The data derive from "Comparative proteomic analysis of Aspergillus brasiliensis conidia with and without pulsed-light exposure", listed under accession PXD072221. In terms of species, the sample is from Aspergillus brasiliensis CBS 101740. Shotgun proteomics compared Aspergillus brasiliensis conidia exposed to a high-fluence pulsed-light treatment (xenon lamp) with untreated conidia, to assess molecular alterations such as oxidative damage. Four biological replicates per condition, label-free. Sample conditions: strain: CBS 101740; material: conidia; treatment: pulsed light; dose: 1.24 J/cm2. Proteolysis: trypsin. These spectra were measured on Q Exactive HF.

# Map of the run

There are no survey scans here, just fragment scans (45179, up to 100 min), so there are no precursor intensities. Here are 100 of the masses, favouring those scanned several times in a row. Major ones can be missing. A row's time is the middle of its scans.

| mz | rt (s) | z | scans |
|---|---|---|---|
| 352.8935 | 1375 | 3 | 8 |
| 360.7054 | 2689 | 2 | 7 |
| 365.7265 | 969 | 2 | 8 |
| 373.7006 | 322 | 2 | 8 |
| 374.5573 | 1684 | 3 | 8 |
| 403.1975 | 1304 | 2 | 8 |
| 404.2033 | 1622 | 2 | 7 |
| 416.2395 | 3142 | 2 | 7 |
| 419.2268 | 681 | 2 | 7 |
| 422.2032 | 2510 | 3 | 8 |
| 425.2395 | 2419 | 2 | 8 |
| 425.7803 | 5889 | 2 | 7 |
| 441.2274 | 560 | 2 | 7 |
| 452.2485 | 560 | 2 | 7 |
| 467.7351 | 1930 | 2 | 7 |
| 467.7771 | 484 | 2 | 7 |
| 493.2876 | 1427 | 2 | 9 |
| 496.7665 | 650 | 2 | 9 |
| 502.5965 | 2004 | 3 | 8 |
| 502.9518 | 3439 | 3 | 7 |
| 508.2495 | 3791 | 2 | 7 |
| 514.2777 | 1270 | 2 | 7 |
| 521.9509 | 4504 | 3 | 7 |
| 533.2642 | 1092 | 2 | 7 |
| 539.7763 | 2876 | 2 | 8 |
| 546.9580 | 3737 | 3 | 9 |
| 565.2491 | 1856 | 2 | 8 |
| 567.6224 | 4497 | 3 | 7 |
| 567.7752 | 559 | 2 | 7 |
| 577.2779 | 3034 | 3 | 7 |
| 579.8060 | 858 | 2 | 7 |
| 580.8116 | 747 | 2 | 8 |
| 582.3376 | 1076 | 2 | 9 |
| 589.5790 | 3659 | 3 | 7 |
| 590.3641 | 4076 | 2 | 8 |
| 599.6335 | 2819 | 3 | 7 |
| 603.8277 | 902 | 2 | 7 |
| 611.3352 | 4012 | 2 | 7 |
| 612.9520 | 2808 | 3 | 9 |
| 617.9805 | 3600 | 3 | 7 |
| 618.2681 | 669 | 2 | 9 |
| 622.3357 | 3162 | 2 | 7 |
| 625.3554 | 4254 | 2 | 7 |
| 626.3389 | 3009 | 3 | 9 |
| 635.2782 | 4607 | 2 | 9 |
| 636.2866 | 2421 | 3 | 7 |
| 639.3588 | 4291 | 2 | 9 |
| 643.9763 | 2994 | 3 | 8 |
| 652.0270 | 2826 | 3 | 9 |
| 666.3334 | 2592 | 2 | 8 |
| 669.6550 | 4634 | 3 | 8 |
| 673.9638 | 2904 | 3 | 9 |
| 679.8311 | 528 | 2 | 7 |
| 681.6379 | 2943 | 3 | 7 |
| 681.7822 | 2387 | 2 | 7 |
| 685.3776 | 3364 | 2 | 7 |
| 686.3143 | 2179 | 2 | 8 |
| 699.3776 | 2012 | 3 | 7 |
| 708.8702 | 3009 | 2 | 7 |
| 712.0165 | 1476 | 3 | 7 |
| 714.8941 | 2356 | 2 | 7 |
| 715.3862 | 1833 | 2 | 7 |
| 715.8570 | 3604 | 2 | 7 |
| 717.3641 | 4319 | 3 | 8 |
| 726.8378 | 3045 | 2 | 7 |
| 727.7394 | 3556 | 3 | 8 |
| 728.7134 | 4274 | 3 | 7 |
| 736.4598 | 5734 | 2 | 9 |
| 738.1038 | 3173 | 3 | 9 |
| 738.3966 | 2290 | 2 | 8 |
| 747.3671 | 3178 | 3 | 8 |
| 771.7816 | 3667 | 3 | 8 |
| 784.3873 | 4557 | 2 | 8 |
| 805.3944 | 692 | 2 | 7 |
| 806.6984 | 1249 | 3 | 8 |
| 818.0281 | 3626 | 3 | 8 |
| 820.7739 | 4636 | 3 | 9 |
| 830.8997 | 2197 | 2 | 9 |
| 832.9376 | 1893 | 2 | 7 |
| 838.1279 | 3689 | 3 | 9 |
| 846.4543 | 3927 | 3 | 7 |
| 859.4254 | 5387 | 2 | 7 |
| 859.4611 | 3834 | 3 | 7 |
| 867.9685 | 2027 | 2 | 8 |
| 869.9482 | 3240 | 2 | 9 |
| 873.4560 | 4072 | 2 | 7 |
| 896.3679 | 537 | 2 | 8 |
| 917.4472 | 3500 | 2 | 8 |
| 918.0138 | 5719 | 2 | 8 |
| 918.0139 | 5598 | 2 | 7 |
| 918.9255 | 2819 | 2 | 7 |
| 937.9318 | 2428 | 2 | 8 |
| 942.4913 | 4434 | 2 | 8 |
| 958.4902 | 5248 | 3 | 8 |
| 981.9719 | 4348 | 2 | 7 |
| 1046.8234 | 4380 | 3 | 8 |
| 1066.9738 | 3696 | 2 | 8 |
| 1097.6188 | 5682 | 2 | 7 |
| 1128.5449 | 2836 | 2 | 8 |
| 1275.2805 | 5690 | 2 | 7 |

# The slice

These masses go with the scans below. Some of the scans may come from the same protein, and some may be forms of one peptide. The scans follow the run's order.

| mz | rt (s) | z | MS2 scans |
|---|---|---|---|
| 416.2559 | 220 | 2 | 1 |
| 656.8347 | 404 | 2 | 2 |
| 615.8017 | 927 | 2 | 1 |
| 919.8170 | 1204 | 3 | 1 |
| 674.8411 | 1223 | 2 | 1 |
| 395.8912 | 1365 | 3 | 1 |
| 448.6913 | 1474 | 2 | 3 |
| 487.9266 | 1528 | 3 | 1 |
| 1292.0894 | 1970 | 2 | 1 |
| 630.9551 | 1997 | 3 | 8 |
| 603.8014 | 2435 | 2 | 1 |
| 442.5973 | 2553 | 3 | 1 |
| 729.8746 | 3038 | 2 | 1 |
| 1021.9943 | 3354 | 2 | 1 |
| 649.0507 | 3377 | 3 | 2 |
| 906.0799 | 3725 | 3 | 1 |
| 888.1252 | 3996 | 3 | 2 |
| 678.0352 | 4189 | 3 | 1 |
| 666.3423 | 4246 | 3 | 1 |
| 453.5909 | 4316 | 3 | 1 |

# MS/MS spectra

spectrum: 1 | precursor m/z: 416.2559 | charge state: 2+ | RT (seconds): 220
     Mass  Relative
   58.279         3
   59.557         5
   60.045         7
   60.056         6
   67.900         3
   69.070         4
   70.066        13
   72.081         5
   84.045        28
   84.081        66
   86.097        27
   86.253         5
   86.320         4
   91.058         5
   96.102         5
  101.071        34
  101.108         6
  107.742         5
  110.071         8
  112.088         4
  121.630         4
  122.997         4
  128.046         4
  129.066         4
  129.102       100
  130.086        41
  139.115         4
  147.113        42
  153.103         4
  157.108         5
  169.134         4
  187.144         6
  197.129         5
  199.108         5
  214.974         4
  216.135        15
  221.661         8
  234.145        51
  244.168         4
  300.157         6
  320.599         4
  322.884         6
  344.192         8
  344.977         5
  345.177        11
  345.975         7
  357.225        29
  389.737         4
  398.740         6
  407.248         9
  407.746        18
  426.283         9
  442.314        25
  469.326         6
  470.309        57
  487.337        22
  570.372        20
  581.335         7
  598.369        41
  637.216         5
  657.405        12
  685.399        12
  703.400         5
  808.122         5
Assignments: y(1)-H2O = 129.102, immonium K-NH3 = 84.081, b(4) = 470.309, y(2) = 234.145, y(1) = 147.113, y(1)-NH3 = 130.086, b(5) = 598.369, immonium Q = 101.071, b(3) = 357.225, immonium Q-NH3 = 84.045, immonium L/I = 86.097, a(4) = 442.314, a(5) = 570.372, parent-NH3(2+) = 407.746, y(2)-H2O = 216.135, a(6) = 657.405, b(6) = 685.399, y(3)-NH3 = 345.177, parent-H2O(2+) = 407.248, y(3)-H2O = 344.192, b(5)-NH3 = 581.335, immonium S = 60.045, immonium K = 101.108, immonium V = 72.081, immonium R-NH3 = 112.088
Match: RVTIQSK (good)
From: Histone H3 (ASPBRDRAFT_53699, A0A1L9UPN5)

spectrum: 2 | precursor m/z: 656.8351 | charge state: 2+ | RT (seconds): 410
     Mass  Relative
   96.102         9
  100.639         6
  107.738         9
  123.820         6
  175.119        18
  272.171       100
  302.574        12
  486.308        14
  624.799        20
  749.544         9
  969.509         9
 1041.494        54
Assignments: y(2) = 272.171, b(9) = 1041.494, y(1) = 175.119
Match: AIEAQQERDPR (tentative)
From: Carrier domain-containing protein (ASPBRDRAFT_131188, A0A1L9UCM5), if the peptide is right

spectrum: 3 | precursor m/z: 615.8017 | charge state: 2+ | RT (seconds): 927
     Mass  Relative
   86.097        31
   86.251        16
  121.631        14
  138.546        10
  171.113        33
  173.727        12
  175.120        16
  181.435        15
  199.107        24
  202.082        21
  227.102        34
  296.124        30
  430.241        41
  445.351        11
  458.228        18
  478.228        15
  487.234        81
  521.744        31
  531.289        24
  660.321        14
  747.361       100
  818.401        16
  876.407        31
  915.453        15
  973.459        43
Assignments: y(7) = 747.361, y(9)(2+) = 487.234, y(9) = 973.459, y(4) = 430.241, internal-PE = 227.102, b(2) = 171.113, y(8) = 876.407, y(10)-H2O(2+) = 521.744, immonium L/I = 86.097, y(5) = 531.289, internal-TP = 199.107, y(1) = 175.120, y(9)-H2O(2+) = 478.228
Match: LGSPESETPGTR (firm)
From: asparagine--tRNA ligase (ASPBRDRAFT_37760, A0A1L9UV53)

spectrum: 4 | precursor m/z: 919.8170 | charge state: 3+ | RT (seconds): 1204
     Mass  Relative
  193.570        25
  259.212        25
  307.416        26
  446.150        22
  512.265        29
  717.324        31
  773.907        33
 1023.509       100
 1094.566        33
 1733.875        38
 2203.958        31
Assignments: y(10) = 1023.509, y(17)-H2O = 1733.875, b(15)-NH3(2+) = 773.907, y(11) = 1094.566, y(10)(2+) = 512.265
Match: SKGHIKPAVSEQEATVAPPSAAQPEAR via the M+1 peak (tentative)
From: Vacuolar import/degradation Vid27 C-terminal domain-containing protein (ASPBRDRAFT_126357, A0A1L9UK61), if the peptide is right

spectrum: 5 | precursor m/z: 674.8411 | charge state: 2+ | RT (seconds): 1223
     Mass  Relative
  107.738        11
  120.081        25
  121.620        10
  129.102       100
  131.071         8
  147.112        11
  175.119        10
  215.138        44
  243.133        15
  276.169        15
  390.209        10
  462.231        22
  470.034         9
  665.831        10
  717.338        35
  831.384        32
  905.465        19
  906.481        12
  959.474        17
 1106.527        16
Assignments: y(1)-H2O = 129.102, a(2) = 215.138, y(6) = 717.338, y(7) = 831.384, immonium F = 120.081, y(8) = 959.474, y(9) = 1106.527, internal-FK = 276.169, b(2) = 243.133, y(1) = 147.112, b(3) = 390.209, parent-H2O(2+) = 665.831
Match: EIFKNPEDQTK (firm)
From: NADH-cytochrome b5 reductase (ASPBRDRAFT_63630, A0A1L9UTK1)

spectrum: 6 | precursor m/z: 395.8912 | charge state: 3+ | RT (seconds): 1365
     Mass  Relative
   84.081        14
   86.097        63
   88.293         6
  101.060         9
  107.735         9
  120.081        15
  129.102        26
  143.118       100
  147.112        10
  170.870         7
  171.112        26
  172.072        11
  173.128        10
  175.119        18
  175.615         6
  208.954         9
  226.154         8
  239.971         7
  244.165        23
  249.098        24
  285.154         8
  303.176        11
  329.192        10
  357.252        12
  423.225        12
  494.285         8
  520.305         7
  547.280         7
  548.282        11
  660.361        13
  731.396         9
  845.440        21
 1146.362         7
Assignments: a(2) = 143.118, immonium L/I = 86.097, b(2) = 171.112, y(1)-H2O = 129.102, y(7) = 845.440, immonium K-NH3 = 84.081, y(5) = 660.361, y(7)(2+) = 423.225, y(1) = 147.112, y(6) = 731.396, internal-AVN = 285.154, y(4) = 547.280
Match: GIAVNALDREK (firm)
From: V-type proton ATPase catalytic subunit A (ASPBRDRAFT_116868, A0A1L9UVR8)

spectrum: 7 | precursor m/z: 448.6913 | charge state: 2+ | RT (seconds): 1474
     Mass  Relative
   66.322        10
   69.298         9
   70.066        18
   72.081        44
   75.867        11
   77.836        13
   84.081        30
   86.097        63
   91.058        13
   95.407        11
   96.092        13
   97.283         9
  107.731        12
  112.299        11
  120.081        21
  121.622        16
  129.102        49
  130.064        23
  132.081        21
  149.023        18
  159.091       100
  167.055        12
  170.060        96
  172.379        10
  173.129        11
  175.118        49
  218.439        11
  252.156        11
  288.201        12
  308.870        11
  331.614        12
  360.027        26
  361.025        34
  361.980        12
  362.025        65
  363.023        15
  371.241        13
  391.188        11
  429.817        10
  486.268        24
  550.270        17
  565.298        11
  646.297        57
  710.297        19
Assignments: nothing assigned
Match: no confident match

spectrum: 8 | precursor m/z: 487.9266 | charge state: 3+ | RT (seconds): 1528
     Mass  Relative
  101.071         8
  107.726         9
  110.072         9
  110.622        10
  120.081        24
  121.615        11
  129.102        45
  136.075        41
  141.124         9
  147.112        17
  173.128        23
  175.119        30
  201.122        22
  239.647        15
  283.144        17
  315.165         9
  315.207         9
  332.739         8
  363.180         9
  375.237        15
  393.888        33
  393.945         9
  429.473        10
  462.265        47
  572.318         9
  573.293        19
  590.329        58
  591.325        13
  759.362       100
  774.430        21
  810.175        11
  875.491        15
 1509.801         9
Assignments: b(7) = 759.362, y(5) = 590.329, y(4) = 462.265, y(1) = 175.119, b(2)-NH3(2+) = 120.081, internal-SL-CO = 173.128, internal-SL = 201.122, y(5)-NH3 = 573.293, y(3) = 375.237, y(5)-H2O = 572.318, immonium Q = 101.071
Match: VRDATTDIQSSLR (good)
From: V-type proton ATPase catalytic subunit A (ASPBRDRAFT_116868, A0A1L9UVR8)

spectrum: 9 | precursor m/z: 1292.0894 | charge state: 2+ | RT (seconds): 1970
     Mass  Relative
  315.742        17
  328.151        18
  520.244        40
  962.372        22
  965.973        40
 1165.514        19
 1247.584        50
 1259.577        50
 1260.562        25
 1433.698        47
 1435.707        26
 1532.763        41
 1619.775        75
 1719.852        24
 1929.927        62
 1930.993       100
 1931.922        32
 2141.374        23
Assignments: nothing assigned
Match: unidentified

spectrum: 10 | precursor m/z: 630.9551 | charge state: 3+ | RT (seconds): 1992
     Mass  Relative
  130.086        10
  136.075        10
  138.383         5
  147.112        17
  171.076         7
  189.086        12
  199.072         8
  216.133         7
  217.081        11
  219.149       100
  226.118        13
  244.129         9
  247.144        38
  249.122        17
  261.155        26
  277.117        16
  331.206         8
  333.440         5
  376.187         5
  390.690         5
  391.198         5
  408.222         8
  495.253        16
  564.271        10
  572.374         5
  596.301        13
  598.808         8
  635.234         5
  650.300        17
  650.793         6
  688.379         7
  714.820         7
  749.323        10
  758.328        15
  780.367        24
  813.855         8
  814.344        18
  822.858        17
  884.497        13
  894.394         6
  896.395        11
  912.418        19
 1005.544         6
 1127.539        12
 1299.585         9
Assignments: nothing assigned
Match: unidentified

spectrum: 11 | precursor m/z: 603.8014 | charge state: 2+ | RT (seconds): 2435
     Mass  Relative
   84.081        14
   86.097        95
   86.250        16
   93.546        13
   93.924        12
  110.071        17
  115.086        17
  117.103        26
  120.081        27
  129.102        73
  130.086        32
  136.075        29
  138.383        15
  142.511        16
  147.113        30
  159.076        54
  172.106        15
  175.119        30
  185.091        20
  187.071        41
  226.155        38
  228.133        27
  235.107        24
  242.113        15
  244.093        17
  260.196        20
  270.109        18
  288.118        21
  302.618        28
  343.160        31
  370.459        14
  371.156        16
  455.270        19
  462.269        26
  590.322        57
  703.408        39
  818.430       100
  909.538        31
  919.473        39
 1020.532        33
Relative to scan 8, the neutral mass is about 255.17 Da lighter. The peaks in common include scan 8's y(1), y(4) and y(5).
Assignments: y(7) = 818.430, immonium L/I = 86.097, y(5) = 590.322, a(2) = 159.076, b(2) = 187.071, y(6) = 703.408, y(8) = 919.473, y(9) = 1020.532, y(1) = 175.119, y(4) = 462.269, b(3) = 288.118, b(3)-H2O = 270.109, b(4)-H2O = 371.156
Match: DATTDIQSSLR (firm)
From: V-type proton ATPase catalytic subunit A (ASPBRDRAFT_116868, A0A1L9UVR8)

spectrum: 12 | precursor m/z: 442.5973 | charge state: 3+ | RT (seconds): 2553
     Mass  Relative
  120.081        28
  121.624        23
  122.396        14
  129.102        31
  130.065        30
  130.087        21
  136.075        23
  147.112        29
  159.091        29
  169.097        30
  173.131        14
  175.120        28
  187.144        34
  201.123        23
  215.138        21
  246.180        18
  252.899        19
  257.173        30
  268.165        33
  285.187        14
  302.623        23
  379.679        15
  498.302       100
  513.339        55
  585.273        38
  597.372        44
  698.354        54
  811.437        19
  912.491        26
Assignments: b(4) = 498.302, y(5) = 513.339, b(5) = 597.372, internal-PAV = 268.165, y(1)-H2O = 129.102, y(5)(2+) = 257.173, y(1) = 147.112, y(1)-NH3 = 130.087, y(2) = 246.180, y(3)(2+) = 173.131
Match: IRLDVTDPAVVK (firm)
From: asparagine--tRNA ligase (ASPBRDRAFT_37760, A0A1L9UV53)
Likely also present: INWTIIGHSER [z=3] - y(1) = 175.120, y(5) = 585.273, y(6) = 698.354, y(7) = 811.437, y(8) = 912.491

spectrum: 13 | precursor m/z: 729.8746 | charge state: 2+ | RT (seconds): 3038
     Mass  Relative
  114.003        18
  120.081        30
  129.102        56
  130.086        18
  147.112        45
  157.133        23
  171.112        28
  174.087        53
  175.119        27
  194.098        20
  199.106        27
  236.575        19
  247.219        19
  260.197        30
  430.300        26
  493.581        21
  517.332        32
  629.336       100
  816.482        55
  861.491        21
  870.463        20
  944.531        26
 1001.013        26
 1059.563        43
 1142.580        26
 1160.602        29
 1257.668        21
Assignments: y(12)(2+) = 629.336, y(1)-H2O = 129.102, y(8) = 816.482, a(2) = 174.087, y(1) = 147.112, y(10) = 1059.563, y(5) = 517.332, y(2) = 260.197, y(11) = 1160.602, internal-GI = 171.112, internal-PT = 199.106, y(4) = 430.300, y(9) = 944.531, y(12) = 1257.668, y(1)-NH3 = 130.086
Match: NSPTDQGELSGILK (firm)
From: NADH-cytochrome b5 reductase (ASPBRDRAFT_63630, A0A1L9UTK1)

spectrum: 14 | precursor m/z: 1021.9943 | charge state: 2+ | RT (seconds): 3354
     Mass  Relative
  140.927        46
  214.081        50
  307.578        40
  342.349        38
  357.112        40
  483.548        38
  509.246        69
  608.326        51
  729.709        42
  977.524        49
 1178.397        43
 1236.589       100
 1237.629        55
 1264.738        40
Assignments: y(13) = 1236.589, y(4) = 509.246, y(5) = 608.326, y(10) = 977.524
Match: VFM(+15.99)QGNLGSDGGLAAVGNYR via the M+1 peak (tentative)
From: Translocase of outer membrane 40 kDa subunit (ASPBRDRAFT_183891, A0A1L9UC11), if the peptide is right

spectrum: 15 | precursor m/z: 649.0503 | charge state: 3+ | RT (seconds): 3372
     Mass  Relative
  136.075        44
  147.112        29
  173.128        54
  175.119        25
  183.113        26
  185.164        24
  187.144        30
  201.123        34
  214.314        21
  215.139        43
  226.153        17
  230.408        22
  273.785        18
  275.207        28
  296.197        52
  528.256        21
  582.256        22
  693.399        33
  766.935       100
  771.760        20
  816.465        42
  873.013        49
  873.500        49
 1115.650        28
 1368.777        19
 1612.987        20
Assignments: y(13)(2+) = 766.935, a(2) = 173.128, b(3)-H2O = 296.197, y(15)(2+) = 873.013, internal-TL = 215.139, y(14)(2+) = 816.465, b(2) = 201.123, y(12)(2+) = 693.399, internal-TL-CO = 187.144, y(1) = 147.112, y(2) = 275.207, b(2)-H2O = 183.113, y(12)-NH3 = 1368.777
Match: VTLVFGNVKEEDILLKK (good)
From: NADH-cytochrome b5 reductase (ASPBRDRAFT_63630, A0A1L9UTK1)

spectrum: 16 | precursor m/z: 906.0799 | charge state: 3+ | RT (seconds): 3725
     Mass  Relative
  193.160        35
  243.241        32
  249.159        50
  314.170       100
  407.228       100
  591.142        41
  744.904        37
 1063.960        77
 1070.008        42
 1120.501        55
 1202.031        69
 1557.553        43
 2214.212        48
Assignments: y(3) = 407.228, b(3) = 314.170, y(20)(2+) = 1063.960, y(22)(2+) = 1202.031, y(21)(2+) = 1120.501
Match: (+42.01)-ASIYIDEDVGRDDSTANGTESAPYK (tentative)
From: asparagine--tRNA ligase (ASPBRDRAFT_37760, A0A1L9UV53), if the peptide is right

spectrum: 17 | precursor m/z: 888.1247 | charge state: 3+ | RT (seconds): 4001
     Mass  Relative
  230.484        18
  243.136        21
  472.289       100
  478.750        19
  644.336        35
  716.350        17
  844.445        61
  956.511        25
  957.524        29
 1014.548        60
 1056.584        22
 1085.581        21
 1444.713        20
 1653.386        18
Assignments: y(4) = 472.289, y(8) = 844.445, y(10) = 1014.548, y(6) = 644.336, y(9) = 957.524, b(9) = 956.511, y(11) = 1085.581, b(2) = 243.136, y(14) = 1444.713, b(9)(2+) = 478.750
Match: IEGDKATIQVYEETAGLTVGDPVTR (good)
From: V-type proton ATPase catalytic subunit A (ASPBRDRAFT_116868, A0A1L9UVR8)

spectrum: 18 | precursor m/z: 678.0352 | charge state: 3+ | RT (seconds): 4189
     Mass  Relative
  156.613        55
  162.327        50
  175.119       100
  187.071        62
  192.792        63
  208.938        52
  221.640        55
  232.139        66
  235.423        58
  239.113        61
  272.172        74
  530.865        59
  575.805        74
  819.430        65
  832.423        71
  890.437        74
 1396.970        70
Assignments: y(1) = 175.119, y(8) = 832.423, y(2) = 232.139, b(8) = 819.430, b(2) = 239.113
Match: THIPALGEPIIGLDVSADGR via the M+1 peak (good)
From: Vacuolar import/degradation Vid27 C-terminal domain-containing protein (ASPBRDRAFT_126357, A0A1L9UK61)

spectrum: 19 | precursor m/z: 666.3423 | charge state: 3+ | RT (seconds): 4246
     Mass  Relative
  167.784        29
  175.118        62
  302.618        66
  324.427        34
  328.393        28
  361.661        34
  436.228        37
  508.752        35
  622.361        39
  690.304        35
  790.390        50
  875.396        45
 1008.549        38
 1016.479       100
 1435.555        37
Assignments: y(1) = 175.118, b(9) = 875.396, y(9) = 1008.549, y(3) = 436.228, b(7) = 690.304
Match: M(+15.99)VLSGGEANLASTSILFNR via the M+1 peak (fair)
From: Carrier domain-containing protein (ASPBRDRAFT_131188, A0A1L9UCM5), if the peptide is right

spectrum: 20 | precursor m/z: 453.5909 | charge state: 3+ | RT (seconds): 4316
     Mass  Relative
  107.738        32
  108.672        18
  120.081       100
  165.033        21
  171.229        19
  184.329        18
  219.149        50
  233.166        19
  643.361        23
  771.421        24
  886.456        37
Assignments: immonium F = 120.081, a(2) = 219.149, y(7) = 886.456, y(6) = 771.421, y(5) = 643.361
Match: VFLLDQALHFR (good)
From: Vacuolar import/degradation Vid27 C-terminal domain-containing protein (ASPBRDRAFT_126357, A0A1L9UK61)

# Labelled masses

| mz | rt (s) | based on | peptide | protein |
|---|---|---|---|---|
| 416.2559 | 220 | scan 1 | RVTIQSK | Histone H3 (A0A1L9UPN5) |
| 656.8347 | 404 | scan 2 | AIEAQQERDPR (uncertain) | Carrier domain-containing protein (A0A1L9UCM5), if the peptide is right |
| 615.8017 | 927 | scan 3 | LGSPESETPGTR | asparagine--tRNA ligase (A0A1L9UV53) |
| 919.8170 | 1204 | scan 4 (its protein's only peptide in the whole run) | SKGHIKPAVSEQEATVAPPSAAQPEAR via the M+1 peak (uncertain) | Vacuolar import/degradation Vid27 C-terminal domain-containing protein (A0A1L9UK61), if the peptide is right (rests on one peptide) |
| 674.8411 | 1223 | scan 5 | EIFKNPEDQTK | NADH-cytochrome b5 reductase (A0A1L9UTK1) |
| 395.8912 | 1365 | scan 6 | GIAVNALDREK | V-type proton ATPase catalytic subunit A (A0A1L9UVR8) |
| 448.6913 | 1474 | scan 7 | no label | - |
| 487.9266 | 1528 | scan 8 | VRDATTDIQSSLR | V-type proton ATPase catalytic subunit A (A0A1L9UVR8) |
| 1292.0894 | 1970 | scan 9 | no label | - |
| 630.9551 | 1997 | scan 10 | no label | - |
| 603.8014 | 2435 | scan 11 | DATTDIQSSLR | V-type proton ATPase catalytic subunit A (A0A1L9UVR8) |
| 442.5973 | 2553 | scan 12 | IRLDVTDPAVVK | asparagine--tRNA ligase (A0A1L9UV53) |
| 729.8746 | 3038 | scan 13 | NSPTDQGELSGILK | NADH-cytochrome b5 reductase (A0A1L9UTK1) |
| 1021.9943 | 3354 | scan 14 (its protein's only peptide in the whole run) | VFM(+15.99)QGNLGSDGGLAAVGNYR via the M+1 peak (uncertain) | Translocase of outer membrane 40 kDa subunit (A0A1L9UC11), if the peptide is right (rests on one peptide) |
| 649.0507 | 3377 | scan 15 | VTLVFGNVKEEDILLKK | NADH-cytochrome b5 reductase (A0A1L9UTK1) |
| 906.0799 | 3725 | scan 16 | (+42.01)-ASIYIDEDVGRDDSTANGTESAPYK (uncertain) | asparagine--tRNA ligase (A0A1L9UV53), if the peptide is right |
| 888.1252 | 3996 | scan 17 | IEGDKATIQVYEETAGLTVGDPVTR | V-type proton ATPase catalytic subunit A (A0A1L9UVR8) |
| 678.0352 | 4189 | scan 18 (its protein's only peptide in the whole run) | THIPALGEPIIGLDVSADGR via the M+1 peak | Vacuolar import/degradation Vid27 C-terminal domain-containing protein (A0A1L9UK61) (rests on one peptide) |
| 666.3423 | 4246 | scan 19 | M(+15.99)VLSGGEANLASTSILFNR via the M+1 peak (uncertain) | Carrier domain-containing protein (A0A1L9UCM5), if the peptide is right |
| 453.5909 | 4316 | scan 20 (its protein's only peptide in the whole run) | VFLLDQALHFR | Vacuolar import/degradation Vid27 C-terminal domain-containing protein (A0A1L9UK61) (rests on one peptide) |

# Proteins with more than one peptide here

- Scans 3 and 12: 2 peptides of asparagine--tRNA ligase (ASPBRDRAFT_37760, A0A1L9UV53). These scans cover residues 125-148 of its 571 residues. Scan 16 may belong here too.
- Scans 5, 13 and 15: 3 peptides of NADH-cytochrome b5 reductase (ASPBRDRAFT_63630, A0A1L9UTK1). These scans cover residues 201-228 and 297-310 of its 322 residues.
- Scans 6, 8, 11 and 17: 4 peptides of V-type proton ATPase catalytic subunit A (ASPBRDRAFT_116868, A0A1L9UVR8). These scans cover residues 51-75, 115-125 and 558-570 of its 604 residues.
- Scans 18 and 20: 2 peptides of Vacuolar import/degradation Vid27 C-terminal domain-containing protein (ASPBRDRAFT_126357, A0A1L9UK61). These scans cover residues 140-150 and 650-669 of its 845 residues. Scan 4 may belong here too.